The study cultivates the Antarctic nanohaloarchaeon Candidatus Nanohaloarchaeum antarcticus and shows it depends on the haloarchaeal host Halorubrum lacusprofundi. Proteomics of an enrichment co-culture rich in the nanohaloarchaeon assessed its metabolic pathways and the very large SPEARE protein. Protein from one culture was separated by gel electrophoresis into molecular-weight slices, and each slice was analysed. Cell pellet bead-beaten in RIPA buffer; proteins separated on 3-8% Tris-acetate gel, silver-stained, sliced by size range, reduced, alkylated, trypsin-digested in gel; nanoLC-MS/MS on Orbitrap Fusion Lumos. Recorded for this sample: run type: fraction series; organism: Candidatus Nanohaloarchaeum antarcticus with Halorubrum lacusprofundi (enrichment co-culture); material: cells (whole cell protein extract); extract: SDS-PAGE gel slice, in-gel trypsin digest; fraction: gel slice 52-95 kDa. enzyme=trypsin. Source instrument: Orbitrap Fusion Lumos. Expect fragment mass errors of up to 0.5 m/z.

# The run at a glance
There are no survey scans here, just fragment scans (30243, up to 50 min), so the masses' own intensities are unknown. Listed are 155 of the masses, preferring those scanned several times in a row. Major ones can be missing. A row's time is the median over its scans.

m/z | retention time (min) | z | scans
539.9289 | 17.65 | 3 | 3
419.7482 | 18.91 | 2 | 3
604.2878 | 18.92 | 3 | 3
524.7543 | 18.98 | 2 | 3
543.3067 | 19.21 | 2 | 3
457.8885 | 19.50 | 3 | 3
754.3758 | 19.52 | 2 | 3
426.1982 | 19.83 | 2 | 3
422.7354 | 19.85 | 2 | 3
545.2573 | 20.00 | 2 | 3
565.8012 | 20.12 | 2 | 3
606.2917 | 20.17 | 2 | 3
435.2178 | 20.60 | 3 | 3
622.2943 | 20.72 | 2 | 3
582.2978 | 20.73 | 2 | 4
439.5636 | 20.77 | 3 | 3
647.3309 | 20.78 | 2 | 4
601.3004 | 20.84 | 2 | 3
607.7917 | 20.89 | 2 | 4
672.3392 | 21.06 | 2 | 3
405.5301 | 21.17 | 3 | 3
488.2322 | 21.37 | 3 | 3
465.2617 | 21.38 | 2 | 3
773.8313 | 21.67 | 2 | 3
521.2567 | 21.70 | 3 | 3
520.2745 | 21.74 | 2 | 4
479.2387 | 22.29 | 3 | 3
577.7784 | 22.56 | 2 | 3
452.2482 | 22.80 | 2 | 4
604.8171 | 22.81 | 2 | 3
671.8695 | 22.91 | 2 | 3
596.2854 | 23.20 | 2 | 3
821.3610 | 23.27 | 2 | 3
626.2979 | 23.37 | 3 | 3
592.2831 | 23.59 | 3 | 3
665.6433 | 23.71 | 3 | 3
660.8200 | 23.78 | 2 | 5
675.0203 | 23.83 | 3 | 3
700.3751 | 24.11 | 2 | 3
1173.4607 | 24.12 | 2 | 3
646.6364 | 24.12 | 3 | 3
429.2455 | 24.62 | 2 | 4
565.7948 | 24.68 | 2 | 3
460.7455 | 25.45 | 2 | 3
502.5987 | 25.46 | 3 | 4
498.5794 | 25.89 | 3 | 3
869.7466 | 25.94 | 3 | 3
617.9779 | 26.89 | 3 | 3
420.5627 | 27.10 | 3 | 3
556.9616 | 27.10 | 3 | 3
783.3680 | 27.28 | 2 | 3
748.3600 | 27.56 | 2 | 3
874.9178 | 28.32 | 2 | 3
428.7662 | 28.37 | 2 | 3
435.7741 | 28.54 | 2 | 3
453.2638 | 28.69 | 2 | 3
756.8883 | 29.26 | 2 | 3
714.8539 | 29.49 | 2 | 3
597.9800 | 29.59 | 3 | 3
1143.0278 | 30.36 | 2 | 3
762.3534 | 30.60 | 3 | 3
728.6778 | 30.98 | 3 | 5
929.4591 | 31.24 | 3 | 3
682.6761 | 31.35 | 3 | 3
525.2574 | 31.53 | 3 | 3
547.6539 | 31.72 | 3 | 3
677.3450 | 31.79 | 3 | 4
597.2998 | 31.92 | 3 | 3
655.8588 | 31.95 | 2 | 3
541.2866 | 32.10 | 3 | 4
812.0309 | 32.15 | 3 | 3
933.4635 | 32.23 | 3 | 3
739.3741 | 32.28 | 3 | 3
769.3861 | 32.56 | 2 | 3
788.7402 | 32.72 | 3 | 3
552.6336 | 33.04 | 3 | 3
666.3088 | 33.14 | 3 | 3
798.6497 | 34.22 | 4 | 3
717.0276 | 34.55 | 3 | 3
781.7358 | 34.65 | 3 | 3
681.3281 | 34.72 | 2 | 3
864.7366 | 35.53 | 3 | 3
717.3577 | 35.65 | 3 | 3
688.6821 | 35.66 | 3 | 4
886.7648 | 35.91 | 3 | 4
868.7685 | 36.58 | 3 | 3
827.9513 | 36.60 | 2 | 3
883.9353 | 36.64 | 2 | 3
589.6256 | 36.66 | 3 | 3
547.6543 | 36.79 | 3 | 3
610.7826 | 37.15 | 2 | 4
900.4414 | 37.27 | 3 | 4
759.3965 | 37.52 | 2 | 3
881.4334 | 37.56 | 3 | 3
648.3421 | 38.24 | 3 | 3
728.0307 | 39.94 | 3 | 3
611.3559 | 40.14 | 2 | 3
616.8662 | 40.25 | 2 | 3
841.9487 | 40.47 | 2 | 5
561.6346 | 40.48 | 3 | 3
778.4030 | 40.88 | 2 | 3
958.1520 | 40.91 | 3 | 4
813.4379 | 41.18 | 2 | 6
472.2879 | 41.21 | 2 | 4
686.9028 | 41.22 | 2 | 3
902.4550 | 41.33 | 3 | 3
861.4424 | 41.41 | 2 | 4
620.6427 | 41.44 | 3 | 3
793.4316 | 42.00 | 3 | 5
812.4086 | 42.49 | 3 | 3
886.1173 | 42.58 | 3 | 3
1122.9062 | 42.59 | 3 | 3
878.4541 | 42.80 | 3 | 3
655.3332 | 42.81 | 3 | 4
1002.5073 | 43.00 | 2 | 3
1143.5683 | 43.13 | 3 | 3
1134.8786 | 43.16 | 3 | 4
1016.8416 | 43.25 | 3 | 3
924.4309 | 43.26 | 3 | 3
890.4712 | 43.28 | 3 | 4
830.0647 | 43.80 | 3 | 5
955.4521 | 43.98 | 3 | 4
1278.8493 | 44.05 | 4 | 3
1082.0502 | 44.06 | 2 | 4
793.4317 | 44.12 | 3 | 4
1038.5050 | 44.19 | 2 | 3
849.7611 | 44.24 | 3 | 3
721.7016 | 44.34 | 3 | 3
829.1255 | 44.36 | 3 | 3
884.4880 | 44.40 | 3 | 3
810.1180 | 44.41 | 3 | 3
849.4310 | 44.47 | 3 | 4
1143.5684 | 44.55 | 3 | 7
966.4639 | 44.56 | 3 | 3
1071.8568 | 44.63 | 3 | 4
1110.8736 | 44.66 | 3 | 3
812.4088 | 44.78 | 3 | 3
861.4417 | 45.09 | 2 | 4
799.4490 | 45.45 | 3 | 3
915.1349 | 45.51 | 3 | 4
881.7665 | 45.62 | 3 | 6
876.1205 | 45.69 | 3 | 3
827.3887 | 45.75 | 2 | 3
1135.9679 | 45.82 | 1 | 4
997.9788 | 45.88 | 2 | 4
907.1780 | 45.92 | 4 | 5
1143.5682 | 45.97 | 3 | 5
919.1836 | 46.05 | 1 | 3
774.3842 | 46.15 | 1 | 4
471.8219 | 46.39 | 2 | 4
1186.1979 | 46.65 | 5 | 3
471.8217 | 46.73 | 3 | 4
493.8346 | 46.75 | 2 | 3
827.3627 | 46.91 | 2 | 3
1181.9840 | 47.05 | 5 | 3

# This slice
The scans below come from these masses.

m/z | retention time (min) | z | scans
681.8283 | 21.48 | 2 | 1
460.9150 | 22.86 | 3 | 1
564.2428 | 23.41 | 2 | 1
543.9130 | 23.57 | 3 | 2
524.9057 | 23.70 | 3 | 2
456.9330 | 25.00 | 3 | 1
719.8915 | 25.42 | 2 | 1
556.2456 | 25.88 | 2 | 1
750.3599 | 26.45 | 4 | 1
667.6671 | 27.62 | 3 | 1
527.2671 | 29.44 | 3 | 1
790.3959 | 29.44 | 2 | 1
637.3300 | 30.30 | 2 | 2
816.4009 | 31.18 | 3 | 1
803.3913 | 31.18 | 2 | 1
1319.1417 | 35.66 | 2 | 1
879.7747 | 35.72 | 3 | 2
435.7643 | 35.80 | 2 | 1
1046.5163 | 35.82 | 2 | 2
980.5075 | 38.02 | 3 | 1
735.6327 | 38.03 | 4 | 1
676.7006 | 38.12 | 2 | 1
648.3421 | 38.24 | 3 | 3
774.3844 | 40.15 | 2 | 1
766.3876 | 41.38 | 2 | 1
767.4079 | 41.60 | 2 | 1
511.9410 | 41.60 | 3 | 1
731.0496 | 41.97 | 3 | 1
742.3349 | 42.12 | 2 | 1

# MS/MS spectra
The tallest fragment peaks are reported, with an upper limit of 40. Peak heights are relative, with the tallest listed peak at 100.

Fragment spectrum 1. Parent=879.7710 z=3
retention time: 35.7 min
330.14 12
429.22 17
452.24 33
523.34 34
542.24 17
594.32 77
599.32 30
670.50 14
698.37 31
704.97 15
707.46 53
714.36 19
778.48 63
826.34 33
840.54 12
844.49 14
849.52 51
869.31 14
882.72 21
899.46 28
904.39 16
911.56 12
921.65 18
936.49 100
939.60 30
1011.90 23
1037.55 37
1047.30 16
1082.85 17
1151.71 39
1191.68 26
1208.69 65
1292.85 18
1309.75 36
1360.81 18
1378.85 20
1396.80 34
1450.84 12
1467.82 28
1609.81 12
Peaks accounted for:
m/z 452.24: y4
m/z 523.34: y5
m/z 594.32: y6
m/z 707.46: y7
m/z 778.48: y8
m/z 849.52: y9
m/z 936.49: y10
m/z 1037.55: y11
m/z 1151.71: y12
m/z 1208.69: y13
m/z 1309.75: y14
m/z 1396.80: y15
m/z 1467.82: y16
m/z 429.22: b4
m/z 542.24: b5
m/z 599.32: b6
m/z 698.37: b7
m/z 826.34: b9
m/z 939.60: b10
m/z 1191.68: y13-NH3
m/z 1450.84: y16-NH3
m/z 1609.81: y17-H2O
m/z 670.50: a7
m/z 911.56: a10
m/z 921.65: b20-H2O^2+ or b10-H2O
First choice: VAEELGVGALAC[+57.0215]ASTGNTSAALAAYGGR
Confidence in the match: 99%

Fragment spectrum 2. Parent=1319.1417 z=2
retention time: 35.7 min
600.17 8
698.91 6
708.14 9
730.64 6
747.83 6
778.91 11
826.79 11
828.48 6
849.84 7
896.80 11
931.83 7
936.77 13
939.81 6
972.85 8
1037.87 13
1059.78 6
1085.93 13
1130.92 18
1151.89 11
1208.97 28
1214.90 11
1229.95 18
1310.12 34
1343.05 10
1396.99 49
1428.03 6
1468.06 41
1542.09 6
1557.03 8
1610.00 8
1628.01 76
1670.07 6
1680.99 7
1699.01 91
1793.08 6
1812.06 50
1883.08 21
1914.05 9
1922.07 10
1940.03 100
The same neutral mass as scan 1, at another charge and at about the same time. Shared peaks include that scan's y9, y10, y11, y12, y13, y14, y15 and y16.
Peaks accounted for:
m/z 778.91: y8
m/z 849.84: y9
m/z 936.77: y10
m/z 1037.87: y11
m/z 1151.89: y12
m/z 1208.97: y13
m/z 1310.12: y14
m/z 1396.99: y15
m/z 1468.06: y16
m/z 1628.01: y17
m/z 1699.01: y18
m/z 1812.06: y19
m/z 1883.08: y20
m/z 1940.03: y21
m/z 826.79: b9
m/z 939.81: b10
m/z 1610.00: y17-H2O
m/z 1680.99: y18-H2O
m/z 1922.07: y21-H2O
m/z 1914.05: b21-NH3
First choice: VAEELGVGALAC[+57.0215]ASTGNTSAALAAYGGR
Confidence in the match: 90%

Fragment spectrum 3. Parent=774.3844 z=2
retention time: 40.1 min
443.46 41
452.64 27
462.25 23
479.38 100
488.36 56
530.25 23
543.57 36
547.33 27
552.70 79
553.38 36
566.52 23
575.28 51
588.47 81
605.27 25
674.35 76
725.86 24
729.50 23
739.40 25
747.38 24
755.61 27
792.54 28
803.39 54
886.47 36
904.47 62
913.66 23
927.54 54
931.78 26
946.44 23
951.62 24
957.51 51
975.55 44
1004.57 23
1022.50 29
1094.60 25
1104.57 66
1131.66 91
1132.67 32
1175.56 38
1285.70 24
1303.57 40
Peaks accounted for:
m/z 462.25: b4
m/z 575.28: b5
m/z 674.35: b6
m/z 803.39: b7
m/z 904.47: b8
m/z 975.55: b9
m/z 1104.57: b10
m/z 1175.56: b11
m/z 1303.57: b13
m/z 886.47: b8-H2O
m/z 957.51: b9-H2O
m/z 1285.70: b13-H2O
m/z 547.33: a5
First choice: M[+15.9949]AQDIVETAEAAGIL
Confidence in the match: 99%

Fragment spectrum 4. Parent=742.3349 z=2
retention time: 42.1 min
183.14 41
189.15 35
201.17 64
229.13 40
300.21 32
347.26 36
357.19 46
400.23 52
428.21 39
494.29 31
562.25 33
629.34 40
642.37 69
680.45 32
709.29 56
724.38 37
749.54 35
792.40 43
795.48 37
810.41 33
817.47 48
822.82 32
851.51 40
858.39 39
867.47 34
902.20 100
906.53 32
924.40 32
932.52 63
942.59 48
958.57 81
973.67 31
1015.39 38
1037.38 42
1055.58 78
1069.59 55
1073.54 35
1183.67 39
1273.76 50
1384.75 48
Peaks accounted for:
m/z 189.15: y2
m/z 347.26: y4
m/z 494.29: y5
m/z 958.57: y9
m/z 1055.58: y10
m/z 1183.67: y12
m/z 229.13: b2
m/z 300.21: b3
m/z 357.19: b4
m/z 428.21: b5
m/z 858.39: b9
m/z 201.17: a2
m/z 400.23: a5
First choice: DIAGAPDMSMFTGGI with an M+1 precursor
Confidence in the match: 99%

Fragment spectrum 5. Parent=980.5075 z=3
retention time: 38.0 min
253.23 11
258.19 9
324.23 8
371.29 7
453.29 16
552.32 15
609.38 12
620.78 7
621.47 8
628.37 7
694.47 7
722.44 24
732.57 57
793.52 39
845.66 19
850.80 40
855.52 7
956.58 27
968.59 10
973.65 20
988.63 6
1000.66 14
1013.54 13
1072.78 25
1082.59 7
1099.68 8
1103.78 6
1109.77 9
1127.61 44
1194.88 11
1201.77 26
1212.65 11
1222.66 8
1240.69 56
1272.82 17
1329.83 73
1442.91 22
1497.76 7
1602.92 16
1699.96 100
Peaks accounted for:
m/z 732.57: y7
m/z 845.66: y8
m/z 973.65: y9
m/z 1072.78: y10
m/z 1201.77: y11
m/z 1272.82: y12
m/z 1329.83: y13
m/z 1442.91: y14
m/z 1602.92: y15
m/z 1699.96: y16
m/z 850.80: y16^2+
m/z 1109.77: y21^2+
m/z 1194.88: y23^2+
m/z 253.23: b2
m/z 324.23: b3
m/z 453.29: b4
m/z 552.32: b5
m/z 609.38: b6
m/z 722.44: b7
m/z 793.52: b8
m/z 956.58: b9
m/z 1013.54: b10
m/z 1127.61: b11
m/z 1240.69: b12
m/z 620.78: b12^2+
m/z 1497.76: b14
m/z 258.19: y2-NH3
m/z 1222.66: b12-H2O
m/z 694.47: a7
m/z 1099.68: a11
m/z 1212.65: a12
First choice: DHAEVGLAYGNLPC[+57.0215]IGAEVQLPFGGVKK
Confidence in the match: 99%

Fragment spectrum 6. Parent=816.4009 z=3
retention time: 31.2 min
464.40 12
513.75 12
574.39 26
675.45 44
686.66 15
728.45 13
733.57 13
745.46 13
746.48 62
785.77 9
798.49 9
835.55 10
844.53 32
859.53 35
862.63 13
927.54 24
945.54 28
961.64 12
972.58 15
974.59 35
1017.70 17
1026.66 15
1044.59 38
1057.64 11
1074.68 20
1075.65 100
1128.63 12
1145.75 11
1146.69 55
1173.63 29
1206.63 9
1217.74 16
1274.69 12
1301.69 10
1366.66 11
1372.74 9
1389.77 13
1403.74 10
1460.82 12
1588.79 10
Peaks accounted for:
m/z 574.39: y5
m/z 675.45: y6
m/z 746.48: y7
m/z 859.53: y8
m/z 974.59: y9
m/z 1075.65: y10
m/z 1146.69: y11
m/z 1274.69: y12
m/z 1403.74: y13
m/z 745.46: b7
m/z 844.53: b8
m/z 945.54: b9
m/z 1044.59: b10
m/z 1173.63: b11
m/z 1301.69: b12
m/z 1372.74: b13
m/z 1588.79: b15
m/z 1057.64: y10-H2O
m/z 927.54: b9-H2O
m/z 1026.66: b10-H2O
First choice: KAEETGEVTVEQATDIATGVENR
Confidence in the match: 99%

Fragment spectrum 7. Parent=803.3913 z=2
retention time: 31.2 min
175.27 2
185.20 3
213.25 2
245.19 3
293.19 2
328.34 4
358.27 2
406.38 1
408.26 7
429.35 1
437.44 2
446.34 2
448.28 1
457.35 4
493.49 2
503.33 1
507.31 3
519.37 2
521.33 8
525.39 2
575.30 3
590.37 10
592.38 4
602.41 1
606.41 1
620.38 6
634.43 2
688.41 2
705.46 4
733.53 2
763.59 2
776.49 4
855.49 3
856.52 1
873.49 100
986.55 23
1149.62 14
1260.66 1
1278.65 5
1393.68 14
Peaks accounted for:
m/z 175.27: y1
m/z 448.28: y4
m/z 519.37: y5
m/z 590.37: y6
m/z 776.49: y8
m/z 873.49: y9
m/z 437.44: y9^2+
m/z 986.55: y10
m/z 1149.62: y11
m/z 575.30: y11^2+
m/z 1278.65: y12
m/z 1393.68: y13
m/z 213.25: b2
m/z 328.34: b3
m/z 457.35: b4
m/z 620.38: b5
m/z 855.49: y9-H2O
m/z 1260.66: y12-H2O
m/z 602.41: b5-H2O
m/z 185.20: a2
m/z 592.38: a5
First choice: VLDEYLPADAAASDR
Confidence in the match: 99%

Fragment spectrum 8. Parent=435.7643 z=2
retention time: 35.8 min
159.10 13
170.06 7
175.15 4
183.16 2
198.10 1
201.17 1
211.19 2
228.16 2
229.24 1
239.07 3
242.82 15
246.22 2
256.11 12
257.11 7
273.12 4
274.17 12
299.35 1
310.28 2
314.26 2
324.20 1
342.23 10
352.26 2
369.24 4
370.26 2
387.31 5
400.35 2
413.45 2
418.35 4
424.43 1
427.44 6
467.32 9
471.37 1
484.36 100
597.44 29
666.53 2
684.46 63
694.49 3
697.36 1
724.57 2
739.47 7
Peaks accounted for:
m/z 175.15: y1
m/z 484.36: y4
m/z 242.82: y4^2+
m/z 597.44: y5
m/z 684.46: y6
m/z 467.32: y4-NH3
m/z 666.53: y6-H2O
m/z 256.11: b2-H2O
m/z 369.24: b3-H2O
m/z 246.22: a2
m/z 274.17: b2 or y2
First choice: WSIPLVR
Confidence in the match: 99%

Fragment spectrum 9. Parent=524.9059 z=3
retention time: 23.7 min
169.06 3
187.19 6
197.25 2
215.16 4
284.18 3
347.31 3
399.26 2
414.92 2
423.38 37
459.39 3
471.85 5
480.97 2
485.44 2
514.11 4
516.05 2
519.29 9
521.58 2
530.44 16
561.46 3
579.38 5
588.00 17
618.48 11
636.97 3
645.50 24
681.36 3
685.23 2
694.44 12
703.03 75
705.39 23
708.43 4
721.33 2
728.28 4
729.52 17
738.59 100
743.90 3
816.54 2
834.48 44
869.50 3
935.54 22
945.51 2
Peaks accounted for:
m/z 579.38: y4
m/z 708.43: y5
m/z 423.38: y6^2+
m/z 480.97: y7^2+
m/z 530.44: y8^2+
m/z 588.00: y9^2+
m/z 645.50: y10^2+
m/z 703.03: y11^2+
m/z 738.59: y12^2+
m/z 169.06: b2
m/z 284.18: b3
m/z 399.26: b4
m/z 514.11: b5
m/z 728.28: b7
m/z 471.85: y7-H2O^2+
m/z 729.52: y12-H2O^2+
m/z 519.29: p-H2O^3+
First choice: PADDDVDHEFRTR
Confidence in the match: 99%

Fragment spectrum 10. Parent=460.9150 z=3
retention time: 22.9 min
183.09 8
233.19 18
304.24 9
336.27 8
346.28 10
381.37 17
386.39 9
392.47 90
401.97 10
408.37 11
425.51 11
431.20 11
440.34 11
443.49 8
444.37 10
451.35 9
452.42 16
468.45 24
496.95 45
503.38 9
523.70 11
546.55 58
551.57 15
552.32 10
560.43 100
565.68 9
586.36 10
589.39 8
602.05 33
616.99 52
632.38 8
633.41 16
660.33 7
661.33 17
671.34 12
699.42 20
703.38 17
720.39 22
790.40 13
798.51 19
Peaks accounted for: none
First choice: no confident match

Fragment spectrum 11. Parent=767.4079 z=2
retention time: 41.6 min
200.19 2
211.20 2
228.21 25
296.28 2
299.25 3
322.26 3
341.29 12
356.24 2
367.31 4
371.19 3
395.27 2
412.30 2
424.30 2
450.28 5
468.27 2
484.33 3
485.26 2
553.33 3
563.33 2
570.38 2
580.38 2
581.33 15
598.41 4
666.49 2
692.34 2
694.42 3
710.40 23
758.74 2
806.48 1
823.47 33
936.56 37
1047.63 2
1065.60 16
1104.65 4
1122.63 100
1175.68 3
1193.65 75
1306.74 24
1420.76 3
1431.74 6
Peaks accounted for:
m/z 322.26: y2
m/z 450.28: y3
m/z 581.33: y4
m/z 710.40: y5
m/z 823.47: y6
m/z 936.56: y7
m/z 1065.60: y8
m/z 1122.63: y9
m/z 1193.65: y10
m/z 1306.74: y11
m/z 1420.76: y12
m/z 228.21: b2
m/z 341.29: b3
m/z 412.30: b4
m/z 598.41: b6
m/z 563.33: y4-H2O
m/z 692.34: y5-H2O
m/z 1047.63: y8-H2O
m/z 1104.65: y9-H2O
m/z 1175.68: y10-H2O
m/z 211.20: b2-NH3
m/z 395.27: b4-NH3
m/z 580.38: b6-H2O
m/z 694.42: b7-NH3
m/z 200.19: a2
First choice: LNLAGELLEMQFR
Confidence in the match: 99%

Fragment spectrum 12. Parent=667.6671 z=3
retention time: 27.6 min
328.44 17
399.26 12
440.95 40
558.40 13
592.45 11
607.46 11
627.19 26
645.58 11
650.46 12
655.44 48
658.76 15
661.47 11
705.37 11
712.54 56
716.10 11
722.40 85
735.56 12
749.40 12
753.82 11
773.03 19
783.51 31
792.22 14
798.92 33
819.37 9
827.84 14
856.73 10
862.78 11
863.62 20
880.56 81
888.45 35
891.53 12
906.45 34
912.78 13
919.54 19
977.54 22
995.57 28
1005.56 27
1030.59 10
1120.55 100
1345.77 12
Peaks accounted for:
m/z 558.40: y6
m/z 655.44: y7
m/z 328.44: y7^2+
m/z 712.54: y8
m/z 783.51: y9
m/z 880.56: y10
m/z 440.95: y10^2+
m/z 995.57: y11
m/z 607.46: b5
m/z 722.40: b6
m/z 819.37: b7
m/z 906.45: b8
m/z 1005.56: b9
m/z 1120.55: b10
m/z 1345.77: b13
m/z 705.37: b6-NH3
m/z 888.45: b8-H2O
m/z 977.54: a9 or y11-H2O
m/z 661.47: p-H2O^3+
First choice: RGTEYDPSVDPAGPGGVAVR with an M+1 precursor
Confidence in the match: 99%

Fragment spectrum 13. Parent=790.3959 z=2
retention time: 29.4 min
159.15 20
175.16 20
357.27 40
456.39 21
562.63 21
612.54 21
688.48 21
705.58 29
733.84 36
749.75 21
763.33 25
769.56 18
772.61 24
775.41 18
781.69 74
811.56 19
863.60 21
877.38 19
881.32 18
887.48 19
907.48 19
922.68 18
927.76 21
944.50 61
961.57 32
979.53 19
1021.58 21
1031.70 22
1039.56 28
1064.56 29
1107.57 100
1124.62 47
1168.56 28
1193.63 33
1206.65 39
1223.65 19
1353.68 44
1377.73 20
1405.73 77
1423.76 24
Peaks accounted for:
m/z 175.16: y1
m/z 688.48: y5
m/z 961.57: y8
m/z 1124.62: y9
m/z 1223.65: y10
m/z 612.54: y10^2+
m/z 705.58: y11^2+
m/z 733.84: y12^2+
m/z 357.27: b3
m/z 456.39: b4
m/z 763.33: b7
m/z 1021.58: b9
m/z 1405.73: b12
m/z 887.48: y7-NH3
m/z 944.50: y8-NH3
m/z 1107.57: y9-NH3
m/z 1206.65: y10-NH3
m/z 1377.73: a12
m/z 781.69: p-H2O^2+
m/z 159.15: Imm-W
First choice: LGWVYGSEERVER
Confidence in the match: 99%

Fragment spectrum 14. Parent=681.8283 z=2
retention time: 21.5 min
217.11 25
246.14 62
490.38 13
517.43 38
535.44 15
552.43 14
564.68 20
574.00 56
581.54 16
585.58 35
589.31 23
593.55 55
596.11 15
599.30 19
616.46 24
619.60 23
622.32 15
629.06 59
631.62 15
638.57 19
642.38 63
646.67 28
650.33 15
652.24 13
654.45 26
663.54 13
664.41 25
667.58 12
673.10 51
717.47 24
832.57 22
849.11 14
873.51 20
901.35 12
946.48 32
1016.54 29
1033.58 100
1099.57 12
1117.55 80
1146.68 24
Peaks accounted for:
m/z 246.14: y2
m/z 490.38: y4
m/z 589.31: y5
m/z 717.47: y6
m/z 832.57: y7
m/z 946.48: y8
m/z 1033.58: y9
m/z 517.43: y9^2+
m/z 1146.68: y10
m/z 574.00: y10^2+
m/z 638.57: y11^2+
m/z 217.11: b2
m/z 873.51: b8
m/z 1117.55: b10
m/z 1016.54: y9-NH3
m/z 1099.57: b10-H2O
m/z 673.10: p-H2O^2+
First choice: SEISNDKVEDAR
Confidence in the match: 99%

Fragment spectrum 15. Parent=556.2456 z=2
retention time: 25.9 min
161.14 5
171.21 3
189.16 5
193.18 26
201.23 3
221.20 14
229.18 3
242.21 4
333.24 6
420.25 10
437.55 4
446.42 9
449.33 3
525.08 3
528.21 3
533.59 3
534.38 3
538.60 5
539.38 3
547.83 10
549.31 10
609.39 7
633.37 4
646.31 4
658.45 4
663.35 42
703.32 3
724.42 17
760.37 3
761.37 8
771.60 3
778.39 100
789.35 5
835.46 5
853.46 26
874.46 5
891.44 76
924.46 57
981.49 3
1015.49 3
Peaks accounted for:
m/z 420.25: y3
m/z 549.31: y4
m/z 663.35: y5
m/z 778.39: y6
m/z 891.44: y7
m/z 446.42: y7^2+
m/z 221.20: b2
m/z 449.33: b4
m/z 646.31: y5-NH3
m/z 760.37: y6-H2O
m/z 761.37: y6-NH3
m/z 874.46: y7-NH3
m/z 789.35: b7-NH3
m/z 193.18: a2
First choice: GYLDNENMR
Confidence in the match: 99%

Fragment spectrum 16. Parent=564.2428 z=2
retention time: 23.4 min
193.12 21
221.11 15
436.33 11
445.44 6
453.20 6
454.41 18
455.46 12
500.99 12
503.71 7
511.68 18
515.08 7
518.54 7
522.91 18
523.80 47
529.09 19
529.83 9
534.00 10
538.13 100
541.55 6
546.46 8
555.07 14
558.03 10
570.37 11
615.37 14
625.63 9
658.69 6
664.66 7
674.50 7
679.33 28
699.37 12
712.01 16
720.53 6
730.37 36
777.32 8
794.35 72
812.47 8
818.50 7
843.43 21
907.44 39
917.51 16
Compared with scan 15, this peptide measures about 15.99 Da heavier. Shared peaks include that scan's b2. Moved by the same mass, divided by the ion's charge: that scan's y3 to 436.33, y5 to 679.33, y6 to 794.35, y7 to 907.44, y7^2+ to 454.41.
Peaks accounted for:
m/z 436.33: y3
m/z 679.33: y5
m/z 794.35: y6
m/z 907.44: y7
m/z 454.41: y7^2+
m/z 221.11: b2
m/z 777.32: y6-NH3
m/z 445.44: y7-H2O^2+
m/z 193.12: a2
First choice: GYLDNENM[+15.9949]R
Confidence in the match: 98%

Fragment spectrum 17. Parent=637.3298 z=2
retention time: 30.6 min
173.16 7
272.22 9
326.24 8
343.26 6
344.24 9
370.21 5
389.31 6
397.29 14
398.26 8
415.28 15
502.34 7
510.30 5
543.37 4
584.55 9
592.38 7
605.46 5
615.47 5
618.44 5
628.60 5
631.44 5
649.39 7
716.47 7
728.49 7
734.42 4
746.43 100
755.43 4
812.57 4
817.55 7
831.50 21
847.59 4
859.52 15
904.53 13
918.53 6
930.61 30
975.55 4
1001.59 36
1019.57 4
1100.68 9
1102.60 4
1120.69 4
Peaks accounted for:
m/z 592.38: y6
m/z 649.39: y7
m/z 746.43: y8
m/z 859.52: y9
m/z 930.61: y10
m/z 1001.59: y11
m/z 1102.60: y12
m/z 344.24: b4
m/z 415.28: b5
m/z 631.44: y7-H2O
m/z 728.49: y8-H2O
m/z 326.24: b4-H2O
m/z 397.29: b5-H2O
m/z 510.30: b6-H2O
m/z 628.60: p-H2O^2+
First choice: [+57.0215]-GGTAAIPGPFGSGK
Confidence in the match: 60%

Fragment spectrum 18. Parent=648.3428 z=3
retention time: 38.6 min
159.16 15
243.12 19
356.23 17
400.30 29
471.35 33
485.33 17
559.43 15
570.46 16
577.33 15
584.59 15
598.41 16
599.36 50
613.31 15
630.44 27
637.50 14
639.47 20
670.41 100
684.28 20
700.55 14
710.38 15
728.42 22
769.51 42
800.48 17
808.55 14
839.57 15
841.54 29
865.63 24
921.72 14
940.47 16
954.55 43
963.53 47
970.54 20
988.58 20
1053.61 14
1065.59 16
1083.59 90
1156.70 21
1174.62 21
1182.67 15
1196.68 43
Peaks accounted for:
m/z 400.30: y4
m/z 471.35: y5
m/z 599.36: y6
m/z 670.41: y7
m/z 769.51: y8
m/z 1156.70: y11
m/z 684.28: y13^2+
m/z 577.33: b6
m/z 988.58: b10
m/z 1174.62: b11
m/z 637.50: b12^2+
m/z 559.43: b6-H2O
m/z 970.54: b10-H2O
m/z 159.16: Imm-W
First choice: LGSTFAPLSNWVAQAGPAR
Confidence in the match: 90%

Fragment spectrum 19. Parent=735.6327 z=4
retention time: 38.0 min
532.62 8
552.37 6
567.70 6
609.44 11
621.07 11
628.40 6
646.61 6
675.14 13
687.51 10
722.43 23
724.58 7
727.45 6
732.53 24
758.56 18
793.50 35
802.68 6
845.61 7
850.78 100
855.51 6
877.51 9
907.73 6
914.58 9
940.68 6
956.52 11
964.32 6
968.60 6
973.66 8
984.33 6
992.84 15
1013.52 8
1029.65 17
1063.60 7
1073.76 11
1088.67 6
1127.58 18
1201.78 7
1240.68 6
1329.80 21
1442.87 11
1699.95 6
Same neutral mass as scan 5, in a different charge state and at about the same time. Recurring here: that scan's y7, y8, y9, y11, y13, y14, y16 and y16^2+.
Peaks accounted for:
m/z 732.53: y7
m/z 845.61: y8
m/z 973.66: y9
m/z 1201.78: y11
m/z 1329.80: y13
m/z 1442.87: y14
m/z 1699.95: y16
m/z 850.78: y16^2+
m/z 567.70: y16^3+
m/z 964.32: y18^2+
m/z 992.84: y19^2+
m/z 552.37: b5
m/z 609.44: b6
m/z 722.43: b7
m/z 793.50: b8
m/z 956.52: b9
m/z 1013.52: b10
m/z 1127.58: b11
m/z 1240.68: b12
m/z 621.07: b12^2+
First choice: DHAEVGLAYGNLPC[+57.0215]IGAEVQLPFGGVKK
Confidence in the match: 99%

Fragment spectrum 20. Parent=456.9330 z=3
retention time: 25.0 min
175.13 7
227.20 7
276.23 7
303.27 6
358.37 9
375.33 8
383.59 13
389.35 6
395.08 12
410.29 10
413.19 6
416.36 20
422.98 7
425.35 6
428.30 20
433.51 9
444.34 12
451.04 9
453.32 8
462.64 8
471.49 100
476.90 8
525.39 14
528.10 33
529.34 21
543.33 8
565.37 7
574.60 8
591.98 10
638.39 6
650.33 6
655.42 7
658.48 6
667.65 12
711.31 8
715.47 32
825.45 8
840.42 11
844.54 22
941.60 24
Peaks accounted for:
m/z 175.13: y1
m/z 303.27: y2
m/z 416.36: y3
m/z 658.48: y5
m/z 715.47: y6
m/z 358.37: y6^2+
m/z 844.54: y7
m/z 422.98: y7^2+
m/z 941.60: y8
m/z 471.49: y8^2+
m/z 528.10: y9^2+
m/z 591.98: y10^2+
m/z 395.08: y10^3+
m/z 433.51: y11^3+
m/z 428.30: b4
m/z 525.39: b5
m/z 711.31: b7
m/z 840.42: b8
m/z 410.29: b4-H2O
m/z 451.04: p-H2O^3+
First choice: ADKLPEGEIIKR
Confidence in the match: 99%

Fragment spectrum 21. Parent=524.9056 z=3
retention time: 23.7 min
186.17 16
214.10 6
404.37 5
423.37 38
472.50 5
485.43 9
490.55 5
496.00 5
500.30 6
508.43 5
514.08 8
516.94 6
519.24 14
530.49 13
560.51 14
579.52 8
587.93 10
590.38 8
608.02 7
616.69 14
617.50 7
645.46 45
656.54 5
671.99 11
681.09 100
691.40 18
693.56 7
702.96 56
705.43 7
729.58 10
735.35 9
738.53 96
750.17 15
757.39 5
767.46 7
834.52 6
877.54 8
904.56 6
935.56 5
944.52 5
The same precursor as scan 9 and at about the same time. Shared peaks include that scan's b5, y6^2+, y8^2+, y9^2+, y10^2+, y11^2+ and y12^2+.
Peaks accounted for:
m/z 423.37: y6^2+
m/z 530.49: y8^2+
m/z 587.93: y9^2+
m/z 645.46: y10^2+
m/z 702.96: y11^2+
m/z 738.53: y12^2+
m/z 514.08: b5
m/z 729.58: y12-H2O^2+
m/z 579.52: y4 or y9-NH3^2+
m/z 691.40: y5-NH3 or b12-NH3^2+
m/z 519.24: p-H2O^3+
First choice: PADDDVDHEFRTR
Confidence in the match: 99%

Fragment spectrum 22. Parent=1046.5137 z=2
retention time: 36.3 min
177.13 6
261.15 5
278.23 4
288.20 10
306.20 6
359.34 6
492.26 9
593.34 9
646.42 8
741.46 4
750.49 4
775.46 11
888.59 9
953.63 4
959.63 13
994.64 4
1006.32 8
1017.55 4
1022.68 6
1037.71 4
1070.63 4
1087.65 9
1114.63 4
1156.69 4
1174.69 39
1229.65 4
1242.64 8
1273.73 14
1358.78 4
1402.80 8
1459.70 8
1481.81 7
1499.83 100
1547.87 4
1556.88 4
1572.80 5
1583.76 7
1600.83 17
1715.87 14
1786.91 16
Peaks accounted for: none
First choice: no confident match

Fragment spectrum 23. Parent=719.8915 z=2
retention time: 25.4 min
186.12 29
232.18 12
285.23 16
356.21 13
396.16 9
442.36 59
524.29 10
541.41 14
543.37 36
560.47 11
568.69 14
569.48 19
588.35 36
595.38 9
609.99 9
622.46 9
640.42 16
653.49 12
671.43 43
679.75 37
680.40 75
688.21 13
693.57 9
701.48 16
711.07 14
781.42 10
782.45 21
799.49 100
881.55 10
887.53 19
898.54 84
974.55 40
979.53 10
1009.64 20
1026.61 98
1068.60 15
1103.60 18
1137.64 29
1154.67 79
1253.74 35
Peaks accounted for:
m/z 232.18: y2
m/z 442.36: y4
m/z 543.37: y5
m/z 671.43: y6
m/z 799.49: y7
m/z 898.54: y8
m/z 1026.61: y9
m/z 1154.67: y10
m/z 1253.74: y11
m/z 186.12: b2
m/z 285.23: b3
m/z 541.41: b5
m/z 640.42: b6
m/z 653.49: y6-H2O
m/z 781.42: y7-H2O
m/z 782.45: y7-NH3
m/z 881.55: y8-NH3
m/z 1009.64: y9-NH3
m/z 1137.64: y10-NH3
m/z 396.16: b4-NH3
m/z 524.29: b5-NH3
m/z 622.46: b6-H2O
m/z 979.53: b9-H2O
m/z 711.07: p-H2O^2+
First choice: GQVQQVQQTPLGR
Confidence in the match: 99%

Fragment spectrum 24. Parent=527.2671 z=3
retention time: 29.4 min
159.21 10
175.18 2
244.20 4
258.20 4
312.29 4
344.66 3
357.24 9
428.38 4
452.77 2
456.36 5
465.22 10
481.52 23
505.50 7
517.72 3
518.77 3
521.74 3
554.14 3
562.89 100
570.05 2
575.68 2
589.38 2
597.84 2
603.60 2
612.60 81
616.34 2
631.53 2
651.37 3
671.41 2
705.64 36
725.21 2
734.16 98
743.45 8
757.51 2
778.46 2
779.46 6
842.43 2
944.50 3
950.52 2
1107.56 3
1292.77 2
Same neutral mass as scan 13, at another charge and at about the same time. Recurring here: that scan's b3, b4, y1, y10^2+, y11^2+ and y12^2+.
Peaks accounted for:
m/z 175.18: y1
m/z 344.66: y5^2+
m/z 452.77: y7^2+
m/z 481.52: y8^2+
m/z 562.89: y9^2+
m/z 612.60: y10^2+
m/z 705.64: y11^2+
m/z 734.16: y12^2+
m/z 357.24: b3
m/z 456.36: b4
m/z 589.38: b10^2+
m/z 671.41: y5-NH3
m/z 944.50: y8-NH3
m/z 1107.56: y9-NH3
m/z 159.21: Imm-W
First choice: LGWVYGSEERVER
Confidence in the match: 99%

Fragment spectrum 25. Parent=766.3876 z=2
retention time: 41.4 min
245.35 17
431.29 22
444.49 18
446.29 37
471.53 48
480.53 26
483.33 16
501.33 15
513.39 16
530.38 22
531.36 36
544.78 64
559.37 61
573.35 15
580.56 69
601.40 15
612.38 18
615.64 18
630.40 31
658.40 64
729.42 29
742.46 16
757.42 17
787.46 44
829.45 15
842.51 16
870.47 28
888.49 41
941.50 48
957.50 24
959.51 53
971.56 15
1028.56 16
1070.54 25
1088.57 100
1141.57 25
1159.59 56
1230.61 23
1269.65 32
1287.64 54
Compared with scan 3, this peptide measures about 15.99 Da lighter. Moved by the same mass: scan 3's b4 to 446.29, b5 to 559.37, b6 to 658.40, b7 to 787.46, b8 to 888.49.
Peaks accounted for:
m/z 245.35: y2
m/z 444.49: y5
m/z 573.35: y6
m/z 446.29: b4
m/z 559.37: b5
m/z 658.40: b6
m/z 787.46: b7
m/z 888.49: b8
m/z 959.51: b9
m/z 1088.57: b10
m/z 1159.59: b11
m/z 1230.61: b12
m/z 1287.64: b13
m/z 870.47: b8-H2O
m/z 941.50: b9-H2O
m/z 1070.54: b10-H2O
m/z 1141.57: b11-H2O
m/z 1269.65: b13-H2O
m/z 531.36: a5
m/z 630.40: a6
m/z 757.42: p-H2O^2+
First choice: MAQDIVETAEAAGIL
Confidence in the match: 99%

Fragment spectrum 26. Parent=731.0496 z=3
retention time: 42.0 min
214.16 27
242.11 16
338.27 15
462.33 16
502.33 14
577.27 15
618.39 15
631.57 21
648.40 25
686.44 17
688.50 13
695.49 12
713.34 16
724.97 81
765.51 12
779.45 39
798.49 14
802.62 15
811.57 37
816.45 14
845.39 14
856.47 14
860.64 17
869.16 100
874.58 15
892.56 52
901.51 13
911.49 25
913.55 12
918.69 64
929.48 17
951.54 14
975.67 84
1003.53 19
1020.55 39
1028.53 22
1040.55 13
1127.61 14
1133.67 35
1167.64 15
Peaks accounted for:
m/z 462.33: y4
m/z 577.27: y5
m/z 648.40: y6
m/z 779.45: y7
m/z 892.56: y8
m/z 1020.55: y9
m/z 1133.67: y10
m/z 631.57: y11^2+
m/z 811.57: y14^2+
m/z 869.16: y15^2+
m/z 918.69: y16^2+
m/z 242.11: b2
m/z 929.48: b8
m/z 874.58: y8-H2O
m/z 1003.53: y9-NH3
m/z 802.62: y14-H2O^2+
m/z 338.27: b3-NH3
m/z 911.49: b8-H2O
m/z 1040.55: b9-NH3
m/z 798.49: b14-H2O^2+
m/z 214.16: a2
m/z 901.51: a8
m/z 724.97: p-H2O^3+
First choice: QILVDNMDKLQLMADALMK with an M+1 precursor
Confidence in the match: 99%

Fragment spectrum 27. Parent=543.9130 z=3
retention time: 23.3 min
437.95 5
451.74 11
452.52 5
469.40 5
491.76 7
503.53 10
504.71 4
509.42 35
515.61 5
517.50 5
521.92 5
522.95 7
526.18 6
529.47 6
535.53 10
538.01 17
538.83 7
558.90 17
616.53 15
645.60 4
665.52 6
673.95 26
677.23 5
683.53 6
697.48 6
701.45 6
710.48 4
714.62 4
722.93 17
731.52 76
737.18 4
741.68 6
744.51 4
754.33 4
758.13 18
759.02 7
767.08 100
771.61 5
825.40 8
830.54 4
Compared with scan 9, this peptide measures about 57.02 Da heavier. Moved by the same mass, divided by the ion's charge: that scan's y6^2+ to 451.74, y7^2+ to 509.42, y8^2+ to 558.90, y9^2+ to 616.53, y10^2+ to 673.95.
Peaks accounted for:
m/z 451.74: y6^2+
m/z 509.42: y7^2+
m/z 558.90: y8^2+
m/z 616.53: y9^2+
m/z 673.95: y10^2+
m/z 731.52: y11^2+
m/z 767.08: y12^2+
m/z 538.01: p-H2O^3+
First choice: PADDDVDH[+57.0215]EFRTR
Confidence in the match: 50%
Close rivals: PADDDVDHE[+57.0215]FRTR, probability 20%

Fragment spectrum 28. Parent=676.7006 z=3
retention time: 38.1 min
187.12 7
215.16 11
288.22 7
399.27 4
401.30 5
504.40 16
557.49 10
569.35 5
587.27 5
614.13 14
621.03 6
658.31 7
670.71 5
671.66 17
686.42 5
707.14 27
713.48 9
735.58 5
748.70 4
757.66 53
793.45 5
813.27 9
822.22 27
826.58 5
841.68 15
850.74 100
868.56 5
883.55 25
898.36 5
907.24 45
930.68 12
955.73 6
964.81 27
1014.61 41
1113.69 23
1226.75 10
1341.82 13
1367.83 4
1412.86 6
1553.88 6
Peaks accounted for:
m/z 713.48: y6
m/z 826.58: y7
m/z 883.55: y8
m/z 1014.61: y9
m/z 1113.69: y10
m/z 1226.75: y11
m/z 614.13: y11^2+
m/z 1341.82: y12
m/z 671.66: y12^2+
m/z 1412.86: y13
m/z 707.14: y13^2+
m/z 757.66: y14^2+
m/z 822.22: y15^2+
m/z 850.74: y16^2+
m/z 907.24: y17^2+
m/z 964.81: y18^2+
m/z 215.16: b2
m/z 686.42: b7
m/z 401.30: b8^2+
m/z 748.70: y14-H2O^2+
m/z 813.27: y15-H2O^2+
m/z 841.68: y16-H2O^2+
m/z 955.73: y18-H2O^2+
m/z 187.12: a2
m/z 587.27: a6
m/z 557.49: y10^2+ or y5
m/z 670.71: p-H2O^3+
First choice: VDLGETADLVMGIRPEAIK with an M+1 precursor
Confidence in the match: 99%

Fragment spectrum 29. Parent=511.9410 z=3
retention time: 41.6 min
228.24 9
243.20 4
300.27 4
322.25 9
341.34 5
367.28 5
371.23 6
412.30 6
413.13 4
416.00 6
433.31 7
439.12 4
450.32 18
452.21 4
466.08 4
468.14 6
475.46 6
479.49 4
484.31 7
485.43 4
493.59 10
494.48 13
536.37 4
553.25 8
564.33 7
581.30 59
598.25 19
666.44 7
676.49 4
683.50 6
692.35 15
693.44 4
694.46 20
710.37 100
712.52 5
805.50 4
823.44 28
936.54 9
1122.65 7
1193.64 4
Same neutral mass as scan 11, at another charge and at about the same time. The peaks in common include that scan's y2, y3, y4, y5, y6, y7, y9 and y10.
Peaks accounted for:
m/z 322.25: y2
m/z 450.32: y3
m/z 581.30: y4
m/z 710.37: y5
m/z 823.44: y6
m/z 936.54: y7
m/z 1122.65: y9
m/z 1193.64: y10
m/z 228.24: b2
m/z 341.34: b3
m/z 433.31: y3-NH3
m/z 564.33: y4-NH3
m/z 692.35: y5-H2O
m/z 805.50: y6-H2O
m/z 452.21: b5-NH3
m/z 694.46: b7-NH3
m/z 598.25: b6 or b11-H2O^2+
First choice: LNLAGELLEMQFR
Confidence in the match: 99%

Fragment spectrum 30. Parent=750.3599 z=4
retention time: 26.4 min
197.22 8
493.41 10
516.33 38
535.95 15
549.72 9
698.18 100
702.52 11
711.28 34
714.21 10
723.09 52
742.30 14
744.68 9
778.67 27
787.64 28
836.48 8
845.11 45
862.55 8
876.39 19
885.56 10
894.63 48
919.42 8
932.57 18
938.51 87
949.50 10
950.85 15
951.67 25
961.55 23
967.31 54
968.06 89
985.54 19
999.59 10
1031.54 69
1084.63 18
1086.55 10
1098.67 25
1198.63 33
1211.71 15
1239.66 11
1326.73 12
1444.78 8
Peaks accounted for:
m/z 702.52: y6
m/z 862.55: y7
m/z 949.50: y8
m/z 1086.55: y9
m/z 1444.78: y12
m/z 723.09: y12^2+
m/z 787.64: y13^2+
m/z 845.11: y14^2+
m/z 894.63: y15^2+
m/z 950.85: y16^2+
m/z 876.39: y22^3+
m/z 919.42: y23^3+
m/z 938.51: y24^3+
m/z 967.31: y25^3+
m/z 742.30: b7
m/z 985.54: b9
m/z 493.41: b9^2+
m/z 1098.67: b10
m/z 549.72: b10^2+
m/z 1211.71: b11
m/z 885.56: y15-H2O^2+
First choice: VSGENVRENILVDEPTC[+57.0215]HSC[+57.0215]PVAC[+57.0215]KK
Confidence in the match: 99%

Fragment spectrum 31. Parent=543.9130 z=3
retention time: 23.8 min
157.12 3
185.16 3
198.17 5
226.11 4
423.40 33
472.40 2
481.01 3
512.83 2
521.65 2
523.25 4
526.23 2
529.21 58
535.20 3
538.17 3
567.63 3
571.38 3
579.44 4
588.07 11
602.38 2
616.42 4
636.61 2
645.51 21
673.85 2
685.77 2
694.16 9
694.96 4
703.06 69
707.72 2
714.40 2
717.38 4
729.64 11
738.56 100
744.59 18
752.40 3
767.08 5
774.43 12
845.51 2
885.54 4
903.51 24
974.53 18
Against scan 9, this peptide measures about 57.02 Da heavier. Shared peaks include scan 9's y6^2+, y7^2+, y9^2+, y10^2+, y11^2+ and y12^2+. Moved by the same mass: scan 9's b2 to 226.11, b5 to 571.38.
Peaks accounted for:
m/z 845.51: y6
m/z 423.40: y6^2+
m/z 481.01: y7^2+
m/z 588.07: y9^2+
m/z 645.51: y10^2+
m/z 703.06: y11^2+
m/z 738.56: y12^2+
m/z 226.11: b2
m/z 571.38: b5
m/z 526.23: b9^2+
m/z 157.12: y1-H2O
m/z 198.17: a2
m/z 694.16: y11-H2O^2+ or y11-NH3^2+
m/z 729.64: y12-H2O^2+ or y12-NH3^2+
m/z 538.17: p-H2O^3+
First choice: [+57.0215]-PADDDVDHEFRTR
Confidence in the match: 75%

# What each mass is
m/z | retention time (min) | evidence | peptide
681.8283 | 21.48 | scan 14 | SEISNDKVEDAR
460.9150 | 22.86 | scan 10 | unknown
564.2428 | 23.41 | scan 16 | GYLDNENM[+15.9949]R
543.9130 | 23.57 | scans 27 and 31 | [+57.0215]-PADDDVDHEFRTR (uncertain)
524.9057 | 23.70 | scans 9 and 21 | PADDDVDHEFRTR
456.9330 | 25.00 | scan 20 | ADKLPEGEIIKR
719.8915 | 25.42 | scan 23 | GQVQQVQQTPLGR
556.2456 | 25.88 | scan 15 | GYLDNENMR
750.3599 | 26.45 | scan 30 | VSGENVRENILVDEPTC[+57.0215]HSC[+57.0215]PVAC[+57.0215]KK
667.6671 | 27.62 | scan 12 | RGTEYDPSVDPAGPGGVAVR with an M+1 precursor
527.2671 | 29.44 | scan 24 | LGWVYGSEERVER
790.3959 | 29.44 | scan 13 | LGWVYGSEERVER
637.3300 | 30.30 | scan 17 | [+57.0215]-GGTAAIPGPFGSGK (uncertain)
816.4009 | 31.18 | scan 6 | KAEETGEVTVEQATDIATGVENR
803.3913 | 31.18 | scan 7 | VLDEYLPADAAASDR
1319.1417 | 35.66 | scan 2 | VAEELGVGALAC[+57.0215]ASTGNTSAALAAYGGR
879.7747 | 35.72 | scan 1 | VAEELGVGALAC[+57.0215]ASTGNTSAALAAYGGR
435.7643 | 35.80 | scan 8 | WSIPLVR
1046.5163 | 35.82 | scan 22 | unknown
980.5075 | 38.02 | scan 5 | DHAEVGLAYGNLPC[+57.0215]IGAEVQLPFGGVKK
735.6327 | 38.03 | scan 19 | DHAEVGLAYGNLPC[+57.0215]IGAEVQLPFGGVKK
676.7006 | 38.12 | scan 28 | VDLGETADLVMGIRPEAIK with an M+1 precursor
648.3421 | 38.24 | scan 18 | LGSTFAPLSNWVAQAGPAR
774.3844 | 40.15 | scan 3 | M[+15.9949]AQDIVETAEAAGIL
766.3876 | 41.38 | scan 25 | MAQDIVETAEAAGIL
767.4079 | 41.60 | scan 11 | LNLAGELLEMQFR
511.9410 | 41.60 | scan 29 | LNLAGELLEMQFR
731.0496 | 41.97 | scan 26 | QILVDNMDKLQLMADALMK with an M+1 precursor
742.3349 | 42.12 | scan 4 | DIAGAPDMSMFTGGI with an M+1 precursor